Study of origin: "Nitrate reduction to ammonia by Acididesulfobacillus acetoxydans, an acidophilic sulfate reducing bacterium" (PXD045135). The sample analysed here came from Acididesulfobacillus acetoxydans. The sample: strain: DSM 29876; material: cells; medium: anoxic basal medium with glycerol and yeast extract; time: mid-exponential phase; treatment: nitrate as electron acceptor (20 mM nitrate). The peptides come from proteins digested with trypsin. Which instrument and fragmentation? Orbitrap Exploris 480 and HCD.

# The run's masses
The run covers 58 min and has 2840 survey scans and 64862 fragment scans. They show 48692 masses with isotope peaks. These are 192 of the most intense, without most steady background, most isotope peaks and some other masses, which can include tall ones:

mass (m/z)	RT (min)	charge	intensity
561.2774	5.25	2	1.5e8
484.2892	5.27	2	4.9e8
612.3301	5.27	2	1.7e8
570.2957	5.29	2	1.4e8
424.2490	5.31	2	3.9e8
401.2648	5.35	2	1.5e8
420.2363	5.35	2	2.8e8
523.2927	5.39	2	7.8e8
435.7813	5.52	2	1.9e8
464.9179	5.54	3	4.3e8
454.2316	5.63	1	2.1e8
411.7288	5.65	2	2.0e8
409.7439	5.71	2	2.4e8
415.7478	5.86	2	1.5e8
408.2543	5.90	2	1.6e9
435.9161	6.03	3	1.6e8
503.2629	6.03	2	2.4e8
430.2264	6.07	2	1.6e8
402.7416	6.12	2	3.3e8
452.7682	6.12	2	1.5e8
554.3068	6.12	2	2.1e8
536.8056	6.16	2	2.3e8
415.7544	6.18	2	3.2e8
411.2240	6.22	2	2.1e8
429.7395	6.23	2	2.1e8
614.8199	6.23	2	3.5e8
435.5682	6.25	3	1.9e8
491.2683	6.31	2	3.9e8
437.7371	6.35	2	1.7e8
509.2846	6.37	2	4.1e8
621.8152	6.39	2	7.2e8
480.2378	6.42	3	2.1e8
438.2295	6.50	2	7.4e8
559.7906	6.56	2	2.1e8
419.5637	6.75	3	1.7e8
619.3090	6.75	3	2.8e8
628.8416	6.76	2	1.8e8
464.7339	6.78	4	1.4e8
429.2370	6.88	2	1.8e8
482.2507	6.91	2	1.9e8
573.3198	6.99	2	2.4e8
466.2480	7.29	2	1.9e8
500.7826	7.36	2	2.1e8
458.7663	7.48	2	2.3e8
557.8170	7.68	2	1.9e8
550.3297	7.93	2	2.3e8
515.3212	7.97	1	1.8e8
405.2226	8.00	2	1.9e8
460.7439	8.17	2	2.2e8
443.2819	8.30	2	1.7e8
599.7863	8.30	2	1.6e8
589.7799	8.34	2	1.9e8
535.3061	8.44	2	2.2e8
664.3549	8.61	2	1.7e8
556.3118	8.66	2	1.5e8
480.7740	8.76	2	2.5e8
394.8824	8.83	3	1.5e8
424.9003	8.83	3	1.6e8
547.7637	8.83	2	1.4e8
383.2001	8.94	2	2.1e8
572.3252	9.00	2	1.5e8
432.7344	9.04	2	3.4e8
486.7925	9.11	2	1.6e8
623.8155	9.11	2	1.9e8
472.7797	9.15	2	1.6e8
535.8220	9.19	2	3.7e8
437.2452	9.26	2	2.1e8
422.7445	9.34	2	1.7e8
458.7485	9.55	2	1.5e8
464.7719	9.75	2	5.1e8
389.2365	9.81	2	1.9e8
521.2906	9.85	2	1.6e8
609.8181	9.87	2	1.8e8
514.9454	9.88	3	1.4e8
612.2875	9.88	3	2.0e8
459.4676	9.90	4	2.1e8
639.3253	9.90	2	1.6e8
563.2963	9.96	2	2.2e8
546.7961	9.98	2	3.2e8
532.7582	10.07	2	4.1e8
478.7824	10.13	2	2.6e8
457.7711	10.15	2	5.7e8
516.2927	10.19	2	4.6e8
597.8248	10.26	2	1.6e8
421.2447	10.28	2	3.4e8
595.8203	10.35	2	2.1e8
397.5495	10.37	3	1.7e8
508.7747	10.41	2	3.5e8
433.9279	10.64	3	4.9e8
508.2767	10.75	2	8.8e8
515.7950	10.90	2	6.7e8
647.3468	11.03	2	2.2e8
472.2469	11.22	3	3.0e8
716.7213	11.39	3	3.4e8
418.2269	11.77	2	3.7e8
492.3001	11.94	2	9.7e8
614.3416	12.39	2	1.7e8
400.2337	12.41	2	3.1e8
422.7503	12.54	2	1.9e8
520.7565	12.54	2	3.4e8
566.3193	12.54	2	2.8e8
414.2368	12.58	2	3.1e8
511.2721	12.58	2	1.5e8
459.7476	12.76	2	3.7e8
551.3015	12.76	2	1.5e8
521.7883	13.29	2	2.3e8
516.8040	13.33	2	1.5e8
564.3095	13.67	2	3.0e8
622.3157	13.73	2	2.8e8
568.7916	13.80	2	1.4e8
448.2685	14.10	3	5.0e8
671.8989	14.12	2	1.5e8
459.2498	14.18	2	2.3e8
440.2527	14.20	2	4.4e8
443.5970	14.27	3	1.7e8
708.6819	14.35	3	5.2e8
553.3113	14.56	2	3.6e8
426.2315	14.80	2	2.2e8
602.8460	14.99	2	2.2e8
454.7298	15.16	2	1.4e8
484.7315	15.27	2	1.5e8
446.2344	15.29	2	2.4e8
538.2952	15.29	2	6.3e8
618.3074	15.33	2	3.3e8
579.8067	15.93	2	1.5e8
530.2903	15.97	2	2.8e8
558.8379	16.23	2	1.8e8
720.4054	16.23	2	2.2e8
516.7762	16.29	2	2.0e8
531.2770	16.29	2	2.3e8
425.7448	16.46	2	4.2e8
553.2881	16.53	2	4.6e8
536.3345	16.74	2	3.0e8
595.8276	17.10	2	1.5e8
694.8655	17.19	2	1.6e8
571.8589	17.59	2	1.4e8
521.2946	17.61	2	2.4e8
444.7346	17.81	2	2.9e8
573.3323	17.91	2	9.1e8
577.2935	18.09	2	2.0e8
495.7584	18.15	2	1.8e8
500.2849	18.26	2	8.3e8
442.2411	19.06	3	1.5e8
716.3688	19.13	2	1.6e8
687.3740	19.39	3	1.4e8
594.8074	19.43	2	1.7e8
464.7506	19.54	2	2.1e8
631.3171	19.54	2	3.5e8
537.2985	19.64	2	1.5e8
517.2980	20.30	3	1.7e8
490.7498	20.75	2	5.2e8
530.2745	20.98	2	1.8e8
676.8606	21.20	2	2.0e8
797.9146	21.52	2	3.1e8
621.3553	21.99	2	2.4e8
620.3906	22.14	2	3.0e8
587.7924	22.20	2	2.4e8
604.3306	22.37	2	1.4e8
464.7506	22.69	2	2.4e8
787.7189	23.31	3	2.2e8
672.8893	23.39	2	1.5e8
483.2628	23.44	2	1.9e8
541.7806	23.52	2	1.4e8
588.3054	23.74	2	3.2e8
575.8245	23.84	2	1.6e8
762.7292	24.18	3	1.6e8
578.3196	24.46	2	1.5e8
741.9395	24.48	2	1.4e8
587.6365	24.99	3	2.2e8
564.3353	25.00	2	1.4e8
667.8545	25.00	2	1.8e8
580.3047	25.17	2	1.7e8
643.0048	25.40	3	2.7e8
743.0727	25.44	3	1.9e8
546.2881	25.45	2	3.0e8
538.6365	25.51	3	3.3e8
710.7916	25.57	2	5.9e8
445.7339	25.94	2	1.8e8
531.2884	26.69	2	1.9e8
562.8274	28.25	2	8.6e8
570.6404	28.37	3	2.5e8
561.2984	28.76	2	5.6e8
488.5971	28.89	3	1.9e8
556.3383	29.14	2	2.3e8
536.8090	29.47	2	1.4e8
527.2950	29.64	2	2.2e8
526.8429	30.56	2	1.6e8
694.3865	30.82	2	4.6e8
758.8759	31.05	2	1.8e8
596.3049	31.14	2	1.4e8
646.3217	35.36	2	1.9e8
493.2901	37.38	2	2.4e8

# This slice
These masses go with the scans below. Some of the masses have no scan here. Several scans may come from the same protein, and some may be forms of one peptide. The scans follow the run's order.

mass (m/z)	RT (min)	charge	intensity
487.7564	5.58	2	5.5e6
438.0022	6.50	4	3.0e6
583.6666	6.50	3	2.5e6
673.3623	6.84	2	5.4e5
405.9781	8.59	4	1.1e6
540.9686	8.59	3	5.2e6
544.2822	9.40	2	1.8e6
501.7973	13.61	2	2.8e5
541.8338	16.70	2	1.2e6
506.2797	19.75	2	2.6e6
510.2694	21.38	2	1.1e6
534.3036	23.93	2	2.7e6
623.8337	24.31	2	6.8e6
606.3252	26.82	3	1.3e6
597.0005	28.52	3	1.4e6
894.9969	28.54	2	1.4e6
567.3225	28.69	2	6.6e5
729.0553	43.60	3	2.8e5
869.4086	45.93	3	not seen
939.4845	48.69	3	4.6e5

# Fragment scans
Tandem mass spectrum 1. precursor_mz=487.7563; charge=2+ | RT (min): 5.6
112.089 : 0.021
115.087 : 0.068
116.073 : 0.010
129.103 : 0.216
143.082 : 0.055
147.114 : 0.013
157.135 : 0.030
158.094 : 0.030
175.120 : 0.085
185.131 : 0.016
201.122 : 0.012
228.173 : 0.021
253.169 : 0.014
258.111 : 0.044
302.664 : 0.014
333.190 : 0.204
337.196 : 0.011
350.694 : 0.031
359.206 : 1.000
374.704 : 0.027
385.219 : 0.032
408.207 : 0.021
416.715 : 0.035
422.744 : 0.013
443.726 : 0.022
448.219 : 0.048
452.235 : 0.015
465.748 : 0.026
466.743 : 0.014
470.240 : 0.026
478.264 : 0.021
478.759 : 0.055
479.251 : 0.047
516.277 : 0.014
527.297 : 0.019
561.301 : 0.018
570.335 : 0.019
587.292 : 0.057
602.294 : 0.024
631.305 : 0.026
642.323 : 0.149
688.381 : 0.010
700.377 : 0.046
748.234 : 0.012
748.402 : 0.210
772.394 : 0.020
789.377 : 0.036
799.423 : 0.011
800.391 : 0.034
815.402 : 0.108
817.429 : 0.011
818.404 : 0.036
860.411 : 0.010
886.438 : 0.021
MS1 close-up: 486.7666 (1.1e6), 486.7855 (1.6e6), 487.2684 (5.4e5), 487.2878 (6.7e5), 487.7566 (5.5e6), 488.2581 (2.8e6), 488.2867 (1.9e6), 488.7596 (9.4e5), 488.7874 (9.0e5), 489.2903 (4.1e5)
Leading candidate: AADIRDTGR 99%
From: Phosphoenolpyruvate-protein phosphotransferase (DEACI_3834, A0A8S0X198)
Identified fragments:
112.089	imm. R-NH3
115.087	a2
143.082	b2
158.094	y1-NH3
175.120	y1
258.111	b3
302.664	y5(2+)
333.190	y3
350.694	y6-NH3(2+)
359.206	y6(2+)
385.219	int. DIR
408.207	y7-NH3(2+)
416.715	y7(2+)
443.726	y8-NH3(2+)
448.219	y4
452.235	y8(2+)
527.297	b5
587.292	y5-NH3
642.323	b6
700.377	y6-NH3
772.394	a8
800.391	b8
815.402	y7-NH3
886.438	y8-NH3

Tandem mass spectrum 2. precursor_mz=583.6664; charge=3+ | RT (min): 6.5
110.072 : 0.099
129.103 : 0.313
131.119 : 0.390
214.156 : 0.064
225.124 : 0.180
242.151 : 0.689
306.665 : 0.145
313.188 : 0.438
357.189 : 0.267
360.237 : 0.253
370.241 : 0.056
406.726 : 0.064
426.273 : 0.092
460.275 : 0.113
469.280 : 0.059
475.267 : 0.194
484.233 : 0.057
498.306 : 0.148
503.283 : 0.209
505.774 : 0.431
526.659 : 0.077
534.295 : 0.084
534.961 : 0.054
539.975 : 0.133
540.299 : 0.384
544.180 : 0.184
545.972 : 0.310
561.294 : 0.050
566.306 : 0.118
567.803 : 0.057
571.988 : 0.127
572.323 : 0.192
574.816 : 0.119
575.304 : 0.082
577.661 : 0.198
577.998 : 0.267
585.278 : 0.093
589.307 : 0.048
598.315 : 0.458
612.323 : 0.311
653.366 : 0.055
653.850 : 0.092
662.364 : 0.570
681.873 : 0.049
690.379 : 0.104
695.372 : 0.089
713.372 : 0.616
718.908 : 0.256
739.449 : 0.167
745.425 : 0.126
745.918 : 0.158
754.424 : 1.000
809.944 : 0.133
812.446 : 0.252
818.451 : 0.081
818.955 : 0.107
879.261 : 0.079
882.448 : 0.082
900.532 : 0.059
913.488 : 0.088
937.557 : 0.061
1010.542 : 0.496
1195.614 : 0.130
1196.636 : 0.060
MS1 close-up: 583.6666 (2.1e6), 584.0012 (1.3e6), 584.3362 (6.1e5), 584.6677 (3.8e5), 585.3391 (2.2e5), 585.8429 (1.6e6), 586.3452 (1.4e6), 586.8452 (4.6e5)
Leading candidate: LQALKGQPTVTHDGRK 99%
From: Phosphoenolpyruvate-protein phosphotransferase (DEACI_3834, A0A8S0X198)
Identified fragments:
110.072	imm. H
129.103	y1-H2O
214.156	a2
225.124	b2-NH3
242.151	b2
306.665	y5(2+)
313.188	b3
357.189	y6(2+)
360.237	y3
406.726	y7(2+)
426.273	b4
460.275	b9-H2O(2+)
469.280	b9(2+)
475.267	y4
503.283	y14(3+)
505.774	y9(2+)
545.972	y15(3+)
561.294	y10-NH3(2+)
577.661	prec-H2O(3+)
577.998	prec-H2O(3+) M+1
589.307	y11-H2O(2+)
598.315	y11(2+)
612.323	y5
653.850	y12-NH3(2+)
662.364	y12(2+)
713.372	y6
718.908	y13(2+)
739.449	b7
745.425	y14-H2O(2+)
745.918	y14-NH3(2+)
754.424	y14(2+)
809.944	y15-NH3(2+)
812.446	y7
818.451	y15(2+)
818.955	y15(2+) M+1
913.488	y8
937.557	b9
1010.542	y9
1195.614	y11

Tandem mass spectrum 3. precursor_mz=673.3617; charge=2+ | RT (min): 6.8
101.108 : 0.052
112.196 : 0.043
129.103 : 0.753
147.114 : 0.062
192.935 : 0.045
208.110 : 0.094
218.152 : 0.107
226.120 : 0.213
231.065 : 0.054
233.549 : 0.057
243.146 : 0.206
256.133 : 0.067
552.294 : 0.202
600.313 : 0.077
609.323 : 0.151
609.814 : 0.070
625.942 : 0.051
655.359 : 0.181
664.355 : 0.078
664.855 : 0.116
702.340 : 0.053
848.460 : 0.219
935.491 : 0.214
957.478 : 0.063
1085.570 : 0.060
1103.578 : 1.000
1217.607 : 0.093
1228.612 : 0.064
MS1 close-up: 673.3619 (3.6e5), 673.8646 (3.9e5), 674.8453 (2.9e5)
Leading candidate: KNPASPFKEEAK 99%
From: endopeptidase La (DEACI_0075, A0A8S0VVG9)
Identified fragments:
101.108	a1
129.103	y1-H2O
147.114	y1
218.152	y2
226.120	b2-NH3
243.146	b2
256.133	int. PAS
552.294	y10(2+)
600.313	b11(2+)
609.323	y11(2+)
664.355	prec-H2O(2+)
664.855	prec-NH3(2+)
848.460	y7
935.491	y8
1085.570	y10-H2O
1103.578	y10
1217.607	y11

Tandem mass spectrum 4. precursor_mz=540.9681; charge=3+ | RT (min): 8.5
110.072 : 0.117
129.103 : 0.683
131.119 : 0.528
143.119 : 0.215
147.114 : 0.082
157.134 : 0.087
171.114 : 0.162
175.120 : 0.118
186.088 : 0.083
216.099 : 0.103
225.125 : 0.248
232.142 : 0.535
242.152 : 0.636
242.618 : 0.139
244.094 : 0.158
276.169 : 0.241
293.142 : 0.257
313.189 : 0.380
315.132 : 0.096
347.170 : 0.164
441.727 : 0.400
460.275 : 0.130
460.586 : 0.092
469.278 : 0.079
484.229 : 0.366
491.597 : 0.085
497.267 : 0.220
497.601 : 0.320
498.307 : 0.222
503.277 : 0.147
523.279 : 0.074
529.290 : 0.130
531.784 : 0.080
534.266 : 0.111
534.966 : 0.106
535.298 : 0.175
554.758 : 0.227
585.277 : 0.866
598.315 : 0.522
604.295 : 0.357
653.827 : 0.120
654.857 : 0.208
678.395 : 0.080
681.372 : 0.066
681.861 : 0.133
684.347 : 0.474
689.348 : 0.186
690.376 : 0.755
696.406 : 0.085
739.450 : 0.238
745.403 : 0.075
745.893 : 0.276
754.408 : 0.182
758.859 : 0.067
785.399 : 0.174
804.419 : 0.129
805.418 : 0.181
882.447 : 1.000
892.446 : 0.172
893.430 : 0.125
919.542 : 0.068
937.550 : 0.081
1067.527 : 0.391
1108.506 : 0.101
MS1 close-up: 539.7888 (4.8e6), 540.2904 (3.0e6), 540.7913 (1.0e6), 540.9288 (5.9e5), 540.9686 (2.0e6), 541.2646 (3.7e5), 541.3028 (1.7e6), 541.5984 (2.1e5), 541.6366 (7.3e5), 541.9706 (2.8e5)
Compared with scan 2, this peptide measures about 128.09 Da lighter. Shared peaks include scan 2's b2, b3, b7, b9 and b9(2+). Moved by the same mass, divided by the ion's charge: scan 2's y3 to 232.142 (y2 here), y4 to 347.170 (y3 here), y5 to 484.229 (y4 here), y5(2+) to 242.618 (y4(2+) here), y6 to 585.277 (y5 here).
Leading candidate: LQALKGQPTVTHDGR 99%
From: Phosphoenolpyruvate-protein phosphotransferase (DEACI_3834, A0A8S0X198)
Identified fragments:
110.072	imm. H
175.120	y1
186.088	int. GQ
225.125	b2-NH3
232.142	y2
242.152	b2
242.618	y4(2+)
293.142	y5(2+)
313.189	b3
347.170	y3
441.727	y8(2+)
460.275	b9-H2O(2+)
460.586	y13(3+)
469.278	b9(2+)
484.229	y4
503.277	y14(3+)
534.266	y10(2+)
534.966	prec-H2O(3+)
535.298	prec-NH3(3+)
585.277	y5
598.315	y11(2+)
654.857	y12(2+)
681.372	y13-H2O(2+)
681.861	y13-NH3(2+)
684.347	y6
690.376	y13(2+)
739.450	b7
745.403	y14-H2O(2+)
745.893	y14-NH3(2+)
754.408	y14(2+)
785.399	y7
882.447	y8
919.542	b9-H2O
937.550	b9
1067.527	y10

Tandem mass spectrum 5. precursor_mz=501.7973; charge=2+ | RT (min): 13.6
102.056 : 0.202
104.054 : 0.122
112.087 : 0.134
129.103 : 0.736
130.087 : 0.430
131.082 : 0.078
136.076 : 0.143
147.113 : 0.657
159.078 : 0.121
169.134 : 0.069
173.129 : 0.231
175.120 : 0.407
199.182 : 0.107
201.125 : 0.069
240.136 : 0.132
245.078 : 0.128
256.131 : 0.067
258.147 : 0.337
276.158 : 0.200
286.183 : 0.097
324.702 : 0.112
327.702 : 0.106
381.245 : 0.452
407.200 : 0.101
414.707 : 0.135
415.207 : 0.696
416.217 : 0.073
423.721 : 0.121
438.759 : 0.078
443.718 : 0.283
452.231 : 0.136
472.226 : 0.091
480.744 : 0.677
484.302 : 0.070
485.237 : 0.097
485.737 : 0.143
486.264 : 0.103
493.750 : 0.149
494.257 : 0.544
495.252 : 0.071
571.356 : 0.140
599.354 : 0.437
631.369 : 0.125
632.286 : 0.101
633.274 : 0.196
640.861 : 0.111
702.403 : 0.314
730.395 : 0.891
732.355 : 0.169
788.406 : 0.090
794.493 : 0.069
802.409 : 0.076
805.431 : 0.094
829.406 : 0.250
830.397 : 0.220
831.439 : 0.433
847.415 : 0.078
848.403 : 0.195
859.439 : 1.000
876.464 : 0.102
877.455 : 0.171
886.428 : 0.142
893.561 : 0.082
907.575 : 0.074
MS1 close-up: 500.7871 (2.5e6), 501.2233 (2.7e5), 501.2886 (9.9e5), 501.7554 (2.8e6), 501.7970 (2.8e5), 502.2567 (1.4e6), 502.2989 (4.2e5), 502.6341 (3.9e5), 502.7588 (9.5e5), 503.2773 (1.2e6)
Leading candidate: KELDKLEK 40%
From: endopeptidase La (DEACI_0075, A0A8S0VVG9), if the peptide is right
Identified fragments:
102.056	imm. E
129.103	y1-H2O
130.087	y1-NH3
147.113	y1
240.136	b2-H2O
258.147	b2
276.158	y2
486.264	b4

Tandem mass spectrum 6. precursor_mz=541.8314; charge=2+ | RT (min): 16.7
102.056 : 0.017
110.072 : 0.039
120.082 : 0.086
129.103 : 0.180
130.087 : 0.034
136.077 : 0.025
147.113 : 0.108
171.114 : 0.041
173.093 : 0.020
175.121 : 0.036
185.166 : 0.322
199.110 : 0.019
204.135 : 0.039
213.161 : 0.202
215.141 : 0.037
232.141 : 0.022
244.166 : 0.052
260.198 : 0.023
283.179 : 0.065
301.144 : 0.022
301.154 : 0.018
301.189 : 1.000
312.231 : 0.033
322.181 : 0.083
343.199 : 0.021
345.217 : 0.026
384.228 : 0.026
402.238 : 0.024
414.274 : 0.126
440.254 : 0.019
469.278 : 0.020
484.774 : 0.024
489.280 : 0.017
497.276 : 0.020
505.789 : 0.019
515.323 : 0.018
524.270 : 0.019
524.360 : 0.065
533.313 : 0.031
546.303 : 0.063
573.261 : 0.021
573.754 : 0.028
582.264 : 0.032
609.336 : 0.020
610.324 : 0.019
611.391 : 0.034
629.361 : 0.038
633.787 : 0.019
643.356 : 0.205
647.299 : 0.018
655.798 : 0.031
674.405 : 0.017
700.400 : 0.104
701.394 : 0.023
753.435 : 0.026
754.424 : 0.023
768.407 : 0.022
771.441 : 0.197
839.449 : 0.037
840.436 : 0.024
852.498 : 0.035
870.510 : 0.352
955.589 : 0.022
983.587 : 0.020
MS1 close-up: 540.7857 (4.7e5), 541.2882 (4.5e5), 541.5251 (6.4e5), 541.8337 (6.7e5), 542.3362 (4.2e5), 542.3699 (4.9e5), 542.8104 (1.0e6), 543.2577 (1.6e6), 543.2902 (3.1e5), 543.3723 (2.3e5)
Leading candidate: VIVAANIGTPK 90%
From: Phosphoenolpyruvate-protein phosphotransferase (DEACI_3834, A0A8S0X198)
Identified fragments:
129.103	y1-H2O
130.087	y1-NH3
147.113	y1
185.166	a2
213.161	b2
244.166	y2
312.231	b3
345.217	y3
384.228	y4-H2O
402.238	y4
515.323	y5
533.313	prec-NH3(2+)
629.361	y6
700.400	y7
753.435	y8-H2O
754.424	y8-NH3
771.441	y8
852.498	y9-H2O
870.510	y9
983.587	y10

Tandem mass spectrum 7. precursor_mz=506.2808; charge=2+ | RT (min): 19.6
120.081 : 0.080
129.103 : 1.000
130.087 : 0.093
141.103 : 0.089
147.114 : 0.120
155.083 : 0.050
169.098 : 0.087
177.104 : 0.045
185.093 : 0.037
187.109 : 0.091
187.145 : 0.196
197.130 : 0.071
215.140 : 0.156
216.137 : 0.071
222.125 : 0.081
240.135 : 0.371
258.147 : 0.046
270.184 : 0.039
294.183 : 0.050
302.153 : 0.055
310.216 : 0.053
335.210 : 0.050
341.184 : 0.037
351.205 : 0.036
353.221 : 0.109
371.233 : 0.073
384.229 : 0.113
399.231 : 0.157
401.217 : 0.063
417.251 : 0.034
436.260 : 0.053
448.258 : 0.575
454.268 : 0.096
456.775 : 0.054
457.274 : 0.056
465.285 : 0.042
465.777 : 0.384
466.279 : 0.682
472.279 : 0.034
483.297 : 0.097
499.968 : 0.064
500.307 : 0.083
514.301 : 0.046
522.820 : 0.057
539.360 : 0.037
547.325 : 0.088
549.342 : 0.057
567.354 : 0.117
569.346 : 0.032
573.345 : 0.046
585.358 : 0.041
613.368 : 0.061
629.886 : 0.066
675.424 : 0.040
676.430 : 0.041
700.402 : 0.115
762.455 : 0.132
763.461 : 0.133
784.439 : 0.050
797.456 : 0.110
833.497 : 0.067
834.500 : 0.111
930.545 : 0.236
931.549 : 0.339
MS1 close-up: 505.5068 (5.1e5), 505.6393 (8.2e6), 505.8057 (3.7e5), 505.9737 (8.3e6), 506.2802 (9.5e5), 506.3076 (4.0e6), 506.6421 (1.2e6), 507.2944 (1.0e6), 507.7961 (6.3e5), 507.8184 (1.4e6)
Leading candidate: DVPSVLPER 90%
From: Phosphoenolpyruvate-protein phosphotransferase (DEACI_3834, A0A8S0X198)
Identified fragments:
187.109	a2
399.231	y7(2+)
401.217	y3
514.301	y4
613.368	y5
700.402	y6
797.456	y7
Likely interfering peptide: EKITIPASKVPGFK/3 at m/z 505.64, with y1 147.114, b2 258.147, y2 294.183, y3 351.205, b3 371.233, y4 448.258, b4 472.279, y5 547.325, y6 675.424, y7 762.455, y9 930.545

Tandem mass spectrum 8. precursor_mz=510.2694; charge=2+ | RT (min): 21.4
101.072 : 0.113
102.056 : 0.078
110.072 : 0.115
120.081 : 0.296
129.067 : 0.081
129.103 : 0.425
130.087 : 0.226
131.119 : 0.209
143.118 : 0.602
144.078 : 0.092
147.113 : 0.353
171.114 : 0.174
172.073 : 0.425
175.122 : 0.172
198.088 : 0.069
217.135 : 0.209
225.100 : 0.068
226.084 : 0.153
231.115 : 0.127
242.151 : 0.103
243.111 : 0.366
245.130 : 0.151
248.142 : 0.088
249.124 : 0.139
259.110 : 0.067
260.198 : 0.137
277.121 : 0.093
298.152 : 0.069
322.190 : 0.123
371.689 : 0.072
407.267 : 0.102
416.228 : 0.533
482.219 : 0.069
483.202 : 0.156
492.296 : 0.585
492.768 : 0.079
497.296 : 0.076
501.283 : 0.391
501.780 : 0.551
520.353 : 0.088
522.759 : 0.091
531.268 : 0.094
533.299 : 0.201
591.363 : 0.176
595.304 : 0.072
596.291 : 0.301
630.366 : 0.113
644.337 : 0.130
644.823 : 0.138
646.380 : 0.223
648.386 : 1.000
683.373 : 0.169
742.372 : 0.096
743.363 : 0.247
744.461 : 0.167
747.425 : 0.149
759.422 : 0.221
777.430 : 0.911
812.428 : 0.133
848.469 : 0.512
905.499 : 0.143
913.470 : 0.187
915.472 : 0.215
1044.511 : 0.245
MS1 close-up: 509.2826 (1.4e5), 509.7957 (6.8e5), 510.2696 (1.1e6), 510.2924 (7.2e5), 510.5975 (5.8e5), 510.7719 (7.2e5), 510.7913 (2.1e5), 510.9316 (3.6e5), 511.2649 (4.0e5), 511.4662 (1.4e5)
Leading candidate: NGAEGVGLFR 99%
From: Phosphoenolpyruvate-protein phosphotransferase (DEACI_3834, A0A8S0X198)
Identified fragments:
101.072	int. GA-CO
102.056	imm. E
120.081	imm. F
129.067	int. GA
143.118	int. GL-CO
144.078	a2
171.114	int. GL
172.073	b2
175.122	y1
225.100	b3-H2O
226.084	b3-NH3
243.111	b3
322.190	y2
416.228	y8-NH3(2+)
492.296	y4
591.363	y5
648.386	y6
759.422	y7-H2O
777.430	y7
848.469	y8
905.499	y9

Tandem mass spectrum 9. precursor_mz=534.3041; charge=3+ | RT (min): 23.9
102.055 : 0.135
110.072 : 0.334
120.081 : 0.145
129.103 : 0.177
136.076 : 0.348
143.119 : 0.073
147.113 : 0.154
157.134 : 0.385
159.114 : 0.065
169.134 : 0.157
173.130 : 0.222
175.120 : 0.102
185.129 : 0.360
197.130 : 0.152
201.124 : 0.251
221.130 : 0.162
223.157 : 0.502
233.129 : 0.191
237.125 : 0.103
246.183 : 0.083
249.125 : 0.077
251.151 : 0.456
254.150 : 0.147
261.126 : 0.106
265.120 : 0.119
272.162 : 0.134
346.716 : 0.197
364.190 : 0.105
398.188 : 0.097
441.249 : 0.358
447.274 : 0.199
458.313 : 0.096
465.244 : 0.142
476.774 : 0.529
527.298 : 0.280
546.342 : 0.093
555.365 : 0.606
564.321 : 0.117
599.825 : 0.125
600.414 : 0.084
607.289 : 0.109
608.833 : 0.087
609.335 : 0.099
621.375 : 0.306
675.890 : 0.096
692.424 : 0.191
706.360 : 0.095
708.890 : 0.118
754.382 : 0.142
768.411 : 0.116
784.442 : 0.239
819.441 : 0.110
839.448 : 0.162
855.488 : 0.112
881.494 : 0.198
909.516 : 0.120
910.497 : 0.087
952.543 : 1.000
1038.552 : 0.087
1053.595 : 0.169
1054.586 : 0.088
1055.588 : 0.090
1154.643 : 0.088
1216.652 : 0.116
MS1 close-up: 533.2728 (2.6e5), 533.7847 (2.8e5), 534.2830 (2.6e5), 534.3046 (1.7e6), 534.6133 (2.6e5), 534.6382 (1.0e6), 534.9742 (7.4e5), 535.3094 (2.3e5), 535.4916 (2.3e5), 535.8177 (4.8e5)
Leading candidate: IASLYTPYHPAVLR 99%
From: Phosphoenolpyruvate-protein phosphotransferase (DEACI_3834, A0A8S0X198)
Identified fragments:
110.072	imm. H
136.076	imm. Y
157.134	a2
173.130	int. SL-CO
175.120	y1
185.129	b2
201.124	int. SL
233.129	int. PY-CO
237.125	int. YT-CO
254.150	b3-H2O
261.126	int. PY
265.120	int. YT
272.162	b3
346.716	y6(2+)
364.190	int. SLY
398.188	int. PYH
458.313	y4
476.774	y8(2+)
527.298	y9(2+)
555.365	y5
599.825	y10-H2O(2+)
608.833	y10(2+)
609.335	y10(2+) M+1
692.424	y6
708.890	y12(2+)
855.488	y7
952.543	y8
1053.595	y9
1216.652	y10

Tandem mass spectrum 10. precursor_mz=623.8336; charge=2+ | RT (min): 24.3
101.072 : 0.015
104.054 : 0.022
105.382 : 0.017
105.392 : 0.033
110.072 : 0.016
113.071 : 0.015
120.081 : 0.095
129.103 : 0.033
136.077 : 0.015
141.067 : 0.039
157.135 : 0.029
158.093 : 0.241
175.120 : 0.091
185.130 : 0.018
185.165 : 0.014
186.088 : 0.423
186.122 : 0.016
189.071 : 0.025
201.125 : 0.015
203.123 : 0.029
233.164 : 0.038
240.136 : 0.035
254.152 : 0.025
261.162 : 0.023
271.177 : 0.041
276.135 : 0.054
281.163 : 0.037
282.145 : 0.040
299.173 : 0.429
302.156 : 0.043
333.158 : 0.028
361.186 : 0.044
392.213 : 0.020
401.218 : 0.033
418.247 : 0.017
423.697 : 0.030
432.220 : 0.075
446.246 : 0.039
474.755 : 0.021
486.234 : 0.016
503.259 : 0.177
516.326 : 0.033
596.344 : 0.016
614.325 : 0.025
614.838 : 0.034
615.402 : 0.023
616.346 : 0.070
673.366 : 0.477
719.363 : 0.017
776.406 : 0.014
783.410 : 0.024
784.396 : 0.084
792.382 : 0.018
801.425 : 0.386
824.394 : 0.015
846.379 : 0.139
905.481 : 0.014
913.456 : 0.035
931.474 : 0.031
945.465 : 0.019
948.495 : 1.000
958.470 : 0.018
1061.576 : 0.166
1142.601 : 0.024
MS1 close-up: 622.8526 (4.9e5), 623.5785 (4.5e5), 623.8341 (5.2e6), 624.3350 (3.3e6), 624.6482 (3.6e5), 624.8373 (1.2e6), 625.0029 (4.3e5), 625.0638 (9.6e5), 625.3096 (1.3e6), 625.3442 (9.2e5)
Leading candidate: NAIFQGIAAGER 99%
From: Cytidine deaminase (DEACI_1279, A0A8S0WAI2)
Identified fragments:
101.072	imm. Q
120.081	imm. F
157.135	int. AI-CO
158.093	a2
175.120	y1
185.130	int. AI
186.088	b2
233.164	int. IF-CO
261.162	int. IF
271.177	a3
276.135	int. FQ
281.163	b3-H2O
282.145	b3-NH3
299.173	b3
333.158	int. FQG
361.186	y3
392.213	y8-H2O(2+)
401.218	y8(2+)
418.247	a4
432.220	y4
446.246	b4
474.755	y9(2+)
486.234	y5-NH3
503.259	y5
616.346	y6
673.366	y7
783.410	y8-H2O
784.396	y8-NH3
801.425	y8
931.474	y9-NH3
948.495	y9
1061.576	y10

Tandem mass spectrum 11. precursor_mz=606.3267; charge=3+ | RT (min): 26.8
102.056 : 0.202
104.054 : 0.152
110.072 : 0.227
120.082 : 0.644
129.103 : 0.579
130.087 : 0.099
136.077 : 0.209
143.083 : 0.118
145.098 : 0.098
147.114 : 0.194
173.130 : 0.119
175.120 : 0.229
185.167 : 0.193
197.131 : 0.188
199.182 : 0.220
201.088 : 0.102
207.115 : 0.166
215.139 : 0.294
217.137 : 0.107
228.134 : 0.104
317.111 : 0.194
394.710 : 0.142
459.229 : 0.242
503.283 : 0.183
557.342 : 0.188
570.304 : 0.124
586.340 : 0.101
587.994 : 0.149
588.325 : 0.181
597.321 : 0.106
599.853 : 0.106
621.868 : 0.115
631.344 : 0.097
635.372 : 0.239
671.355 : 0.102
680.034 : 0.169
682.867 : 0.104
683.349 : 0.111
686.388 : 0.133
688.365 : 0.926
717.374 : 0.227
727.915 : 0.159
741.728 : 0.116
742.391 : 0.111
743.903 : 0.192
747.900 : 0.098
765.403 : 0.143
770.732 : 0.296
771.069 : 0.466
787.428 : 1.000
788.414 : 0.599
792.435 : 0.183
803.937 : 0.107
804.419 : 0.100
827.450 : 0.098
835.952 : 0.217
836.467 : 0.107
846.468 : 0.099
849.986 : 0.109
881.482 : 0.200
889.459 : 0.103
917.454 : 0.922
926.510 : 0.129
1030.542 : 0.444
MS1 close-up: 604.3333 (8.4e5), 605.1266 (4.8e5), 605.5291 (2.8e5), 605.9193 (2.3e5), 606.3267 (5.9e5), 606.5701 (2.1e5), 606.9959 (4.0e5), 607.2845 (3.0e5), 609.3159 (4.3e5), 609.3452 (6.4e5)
Leading candidate: TRPQSFAEIVGQAEGVK 99%
From: endopeptidase La (DEACI_0075, A0A8S0VVG9)
Identified fragments:
102.056	imm. E
120.082	imm. F
129.103	y1-H2O
130.087	y1-NH3
147.114	y1
201.088	int. AE
394.710	b7(2+)
459.229	b8(2+)
503.283	y5
570.304	b5
631.344	y6
688.365	y7
717.374	b6
787.428	y8
788.414	b7
889.459	a8
917.454	b8
1030.542	b9

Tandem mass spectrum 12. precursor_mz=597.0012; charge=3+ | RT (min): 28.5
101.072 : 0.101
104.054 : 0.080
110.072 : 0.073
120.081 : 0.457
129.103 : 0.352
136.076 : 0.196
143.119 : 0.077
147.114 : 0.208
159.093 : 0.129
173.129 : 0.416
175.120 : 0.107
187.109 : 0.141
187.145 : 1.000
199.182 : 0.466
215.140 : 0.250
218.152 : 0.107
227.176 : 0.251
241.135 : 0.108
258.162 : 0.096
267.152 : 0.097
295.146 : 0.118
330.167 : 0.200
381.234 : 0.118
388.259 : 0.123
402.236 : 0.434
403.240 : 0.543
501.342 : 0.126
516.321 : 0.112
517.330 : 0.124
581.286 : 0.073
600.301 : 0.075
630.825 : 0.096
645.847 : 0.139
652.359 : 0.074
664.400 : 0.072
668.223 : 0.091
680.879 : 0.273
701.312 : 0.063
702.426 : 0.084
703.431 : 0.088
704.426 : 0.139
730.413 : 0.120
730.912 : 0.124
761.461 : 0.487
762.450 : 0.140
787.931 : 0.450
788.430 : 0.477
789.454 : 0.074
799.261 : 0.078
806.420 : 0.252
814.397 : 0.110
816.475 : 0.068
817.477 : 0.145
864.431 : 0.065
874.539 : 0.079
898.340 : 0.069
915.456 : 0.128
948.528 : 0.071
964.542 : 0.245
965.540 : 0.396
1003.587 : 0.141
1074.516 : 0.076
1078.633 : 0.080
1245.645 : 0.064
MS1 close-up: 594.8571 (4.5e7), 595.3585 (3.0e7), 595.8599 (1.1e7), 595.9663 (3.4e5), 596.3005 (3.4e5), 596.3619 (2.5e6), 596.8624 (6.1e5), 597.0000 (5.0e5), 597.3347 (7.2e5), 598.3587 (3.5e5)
Leading candidate: TLDVGGDKELPYLGLAK 99%
From: Phosphoenolpyruvate-protein phosphotransferase (DEACI_3834, A0A8S0X198)
Identified fragments:
129.103	y1-H2O
136.076	imm. Y
147.114	y1
187.145	a2
215.140	b2
218.152	y2
330.167	b3
381.234	y7(2+)
388.259	y4
501.342	y5
652.359	y12(2+)
664.400	y6
680.879	y13(2+)
730.413	y14(2+)
730.912	y14(2+) M+1
761.461	y7
787.931	y15(2+)
788.430	y15(2+) M+1
874.539	y8
915.456	b9
1003.587	y9

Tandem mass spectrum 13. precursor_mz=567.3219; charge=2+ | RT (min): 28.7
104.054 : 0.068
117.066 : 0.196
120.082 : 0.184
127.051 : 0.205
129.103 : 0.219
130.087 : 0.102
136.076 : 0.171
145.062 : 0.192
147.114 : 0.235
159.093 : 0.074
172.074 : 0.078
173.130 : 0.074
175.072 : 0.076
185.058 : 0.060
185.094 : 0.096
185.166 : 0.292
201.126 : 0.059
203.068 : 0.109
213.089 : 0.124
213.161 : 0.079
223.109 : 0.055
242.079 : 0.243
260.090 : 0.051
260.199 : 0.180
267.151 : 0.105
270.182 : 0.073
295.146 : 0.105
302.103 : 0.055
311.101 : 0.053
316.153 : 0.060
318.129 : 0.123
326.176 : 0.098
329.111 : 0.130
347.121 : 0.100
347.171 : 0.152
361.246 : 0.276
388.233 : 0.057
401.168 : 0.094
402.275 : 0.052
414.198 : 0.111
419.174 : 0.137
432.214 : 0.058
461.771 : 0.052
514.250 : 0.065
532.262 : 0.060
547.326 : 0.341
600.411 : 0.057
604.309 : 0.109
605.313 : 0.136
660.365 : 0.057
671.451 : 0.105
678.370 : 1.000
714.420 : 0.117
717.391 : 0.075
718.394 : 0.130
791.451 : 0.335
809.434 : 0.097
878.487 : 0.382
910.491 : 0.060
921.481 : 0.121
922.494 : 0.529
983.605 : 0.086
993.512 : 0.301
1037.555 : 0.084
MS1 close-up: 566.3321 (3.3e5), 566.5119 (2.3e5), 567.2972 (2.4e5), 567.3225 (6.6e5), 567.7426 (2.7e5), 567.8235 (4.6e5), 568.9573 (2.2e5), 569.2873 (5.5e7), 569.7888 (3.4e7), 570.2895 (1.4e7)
Leading candidate: VLGFITDVGGR 90%
From: Phosphoenolpyruvate-protein phosphotransferase (DEACI_3834, A0A8S0X198)
Identified fragments:
120.082	imm. F
185.166	a2
213.161	b2
270.182	b3
388.233	y4
604.309	y6
717.391	y7
921.481	y9

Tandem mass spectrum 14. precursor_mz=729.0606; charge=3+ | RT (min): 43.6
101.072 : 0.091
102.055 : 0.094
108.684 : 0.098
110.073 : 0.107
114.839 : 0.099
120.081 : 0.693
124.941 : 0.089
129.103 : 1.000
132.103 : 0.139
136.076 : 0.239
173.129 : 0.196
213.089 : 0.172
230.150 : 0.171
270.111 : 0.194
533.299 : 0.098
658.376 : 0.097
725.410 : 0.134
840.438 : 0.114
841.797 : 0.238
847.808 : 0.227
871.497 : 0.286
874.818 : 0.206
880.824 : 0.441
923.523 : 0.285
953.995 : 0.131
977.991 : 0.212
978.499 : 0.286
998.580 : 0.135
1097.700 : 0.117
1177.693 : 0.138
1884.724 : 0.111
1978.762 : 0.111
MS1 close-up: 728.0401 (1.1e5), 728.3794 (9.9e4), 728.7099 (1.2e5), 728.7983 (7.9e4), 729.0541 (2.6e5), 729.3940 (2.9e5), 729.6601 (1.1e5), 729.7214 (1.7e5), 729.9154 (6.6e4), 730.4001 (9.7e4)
Leading candidate: TKYTSLKELLPESFGPDFL 60%
From: Cytidine deaminase (DEACI_1279, A0A8S0WAI2), if the peptide is right
Identified fragments:
102.055	imm. E
120.081	imm. F
132.103	y1
136.076	imm. Y
230.150	b2
270.111	int. GPD
953.995	b17(2+)
978.499	y17(2+)
1177.693	b10

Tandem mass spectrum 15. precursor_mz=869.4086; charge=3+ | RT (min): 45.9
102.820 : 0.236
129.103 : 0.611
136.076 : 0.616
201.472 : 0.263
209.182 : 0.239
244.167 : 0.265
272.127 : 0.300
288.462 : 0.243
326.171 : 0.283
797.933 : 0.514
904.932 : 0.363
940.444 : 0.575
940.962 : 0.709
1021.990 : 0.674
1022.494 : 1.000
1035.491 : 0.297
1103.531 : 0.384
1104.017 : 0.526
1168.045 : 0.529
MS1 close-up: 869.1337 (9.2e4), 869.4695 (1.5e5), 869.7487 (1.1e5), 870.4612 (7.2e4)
Leading candidate: DGVEYYANLLENMDNEYLRER 90%
From: Phosphoenolpyruvate-protein phosphotransferase (DEACI_3834, A0A8S0X198)
Identified fragments:
136.076	imm. Y
272.127	b3
904.932	y14(2+)
940.444	y15(2+)
1021.990	y16(2+)
1022.494	y16(2+) M+1
1103.531	y17(2+)
1168.045	y18(2+)

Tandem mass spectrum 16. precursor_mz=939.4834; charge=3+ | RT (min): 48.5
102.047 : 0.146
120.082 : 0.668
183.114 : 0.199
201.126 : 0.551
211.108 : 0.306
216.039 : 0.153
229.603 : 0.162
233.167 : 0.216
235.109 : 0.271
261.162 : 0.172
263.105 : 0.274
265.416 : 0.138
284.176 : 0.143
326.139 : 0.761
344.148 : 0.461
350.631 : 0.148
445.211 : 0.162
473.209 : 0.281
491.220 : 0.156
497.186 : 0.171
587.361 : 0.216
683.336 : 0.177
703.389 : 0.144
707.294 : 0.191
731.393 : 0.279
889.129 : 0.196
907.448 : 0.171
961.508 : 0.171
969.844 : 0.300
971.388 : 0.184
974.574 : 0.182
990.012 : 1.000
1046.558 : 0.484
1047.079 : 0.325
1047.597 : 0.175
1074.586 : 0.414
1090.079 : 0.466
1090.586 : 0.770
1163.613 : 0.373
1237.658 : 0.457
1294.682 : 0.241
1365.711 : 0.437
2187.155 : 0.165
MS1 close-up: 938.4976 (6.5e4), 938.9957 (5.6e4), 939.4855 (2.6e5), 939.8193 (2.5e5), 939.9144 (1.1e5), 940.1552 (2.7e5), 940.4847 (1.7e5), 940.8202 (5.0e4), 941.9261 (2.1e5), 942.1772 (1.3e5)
Leading candidate: EVDFFSIGTNDLIQYTTAVDRLNGK 90%
From: Phosphoenolpyruvate-protein phosphotransferase (DEACI_3834, A0A8S0X198)
Identified fragments:
120.082	imm. F
201.126	a2
211.108	b2-H2O
235.109	int. FS
263.105	int. DF
326.139	b3-H2O
344.148	b3
473.209	b4-H2O
491.220	b4
587.361	y5
707.294	b6-H2O
731.393	y13-NH3(2+)
961.508	y17(2+)
990.012	y18(2+)
1046.558	y19(2+)
1074.586	y10
1090.079	y20(2+)
1090.586	y20(2+) M+1
1163.613	y21(2+)
1237.658	y11
1365.711	y12

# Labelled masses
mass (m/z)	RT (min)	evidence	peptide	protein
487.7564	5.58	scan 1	AADIRDTGR	Phosphoenolpyruvate-protein phosphotransferase (A0A8S0X198)
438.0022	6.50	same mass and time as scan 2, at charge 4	LQALKGQPTVTHDGRK	Phosphoenolpyruvate-protein phosphotransferase (A0A8S0X198)
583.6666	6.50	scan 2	LQALKGQPTVTHDGRK	Phosphoenolpyruvate-protein phosphotransferase (A0A8S0X198)
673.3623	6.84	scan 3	KNPASPFKEEAK	endopeptidase La (A0A8S0VVG9)
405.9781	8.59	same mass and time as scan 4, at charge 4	LQALKGQPTVTHDGR	Phosphoenolpyruvate-protein phosphotransferase (A0A8S0X198)
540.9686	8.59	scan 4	LQALKGQPTVTHDGR	Phosphoenolpyruvate-protein phosphotransferase (A0A8S0X198)
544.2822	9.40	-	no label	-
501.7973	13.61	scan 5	KELDKLEK (only a guess)	endopeptidase La (A0A8S0VVG9), if the peptide is right
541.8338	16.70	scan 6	VIVAANIGTPK	Phosphoenolpyruvate-protein phosphotransferase (A0A8S0X198)
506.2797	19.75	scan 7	DVPSVLPER	Phosphoenolpyruvate-protein phosphotransferase (A0A8S0X198)
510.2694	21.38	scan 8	NGAEGVGLFR	Phosphoenolpyruvate-protein phosphotransferase (A0A8S0X198)
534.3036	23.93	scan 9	IASLYTPYHPAVLR	Phosphoenolpyruvate-protein phosphotransferase (A0A8S0X198)
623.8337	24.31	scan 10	NAIFQGIAAGER	Cytidine deaminase (A0A8S0WAI2)
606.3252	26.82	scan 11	TRPQSFAEIVGQAEGVK	endopeptidase La (A0A8S0VVG9)
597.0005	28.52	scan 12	TLDVGGDKELPYLGLAK	Phosphoenolpyruvate-protein phosphotransferase (A0A8S0X198)
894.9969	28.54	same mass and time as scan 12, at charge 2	TLDVGGDKELPYLGLAK	Phosphoenolpyruvate-protein phosphotransferase (A0A8S0X198)
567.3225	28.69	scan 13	VLGFITDVGGR	Phosphoenolpyruvate-protein phosphotransferase (A0A8S0X198)
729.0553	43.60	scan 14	TKYTSLKELLPESFGPDFL (uncertain)	Cytidine deaminase (A0A8S0WAI2), if the peptide is right
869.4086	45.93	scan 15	DGVEYYANLLENMDNEYLRER	Phosphoenolpyruvate-protein phosphotransferase (A0A8S0X198)
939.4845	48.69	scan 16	EVDFFSIGTNDLIQYTTAVDRLNGK	Phosphoenolpyruvate-protein phosphotransferase (A0A8S0X198)

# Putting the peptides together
- Scans 1, 2, 4, 6, 7, 8, 9, 12, 13, 15 and 16: 11 peptides of Phosphoenolpyruvate-protein phosphotransferase (DEACI_3834, A0A8S0X198). These scans cover residues 20-28, 101-130, 171-181, 248-274, 282-291, 328-344 and 440-478 of its 563 residues.
- Scans 3 and 11: 2 peptides of endopeptidase La (DEACI_0075, A0A8S0VVG9). These scans cover residues 65-81 and 118-129 of its 589 residues. Scan 5 may belong here too.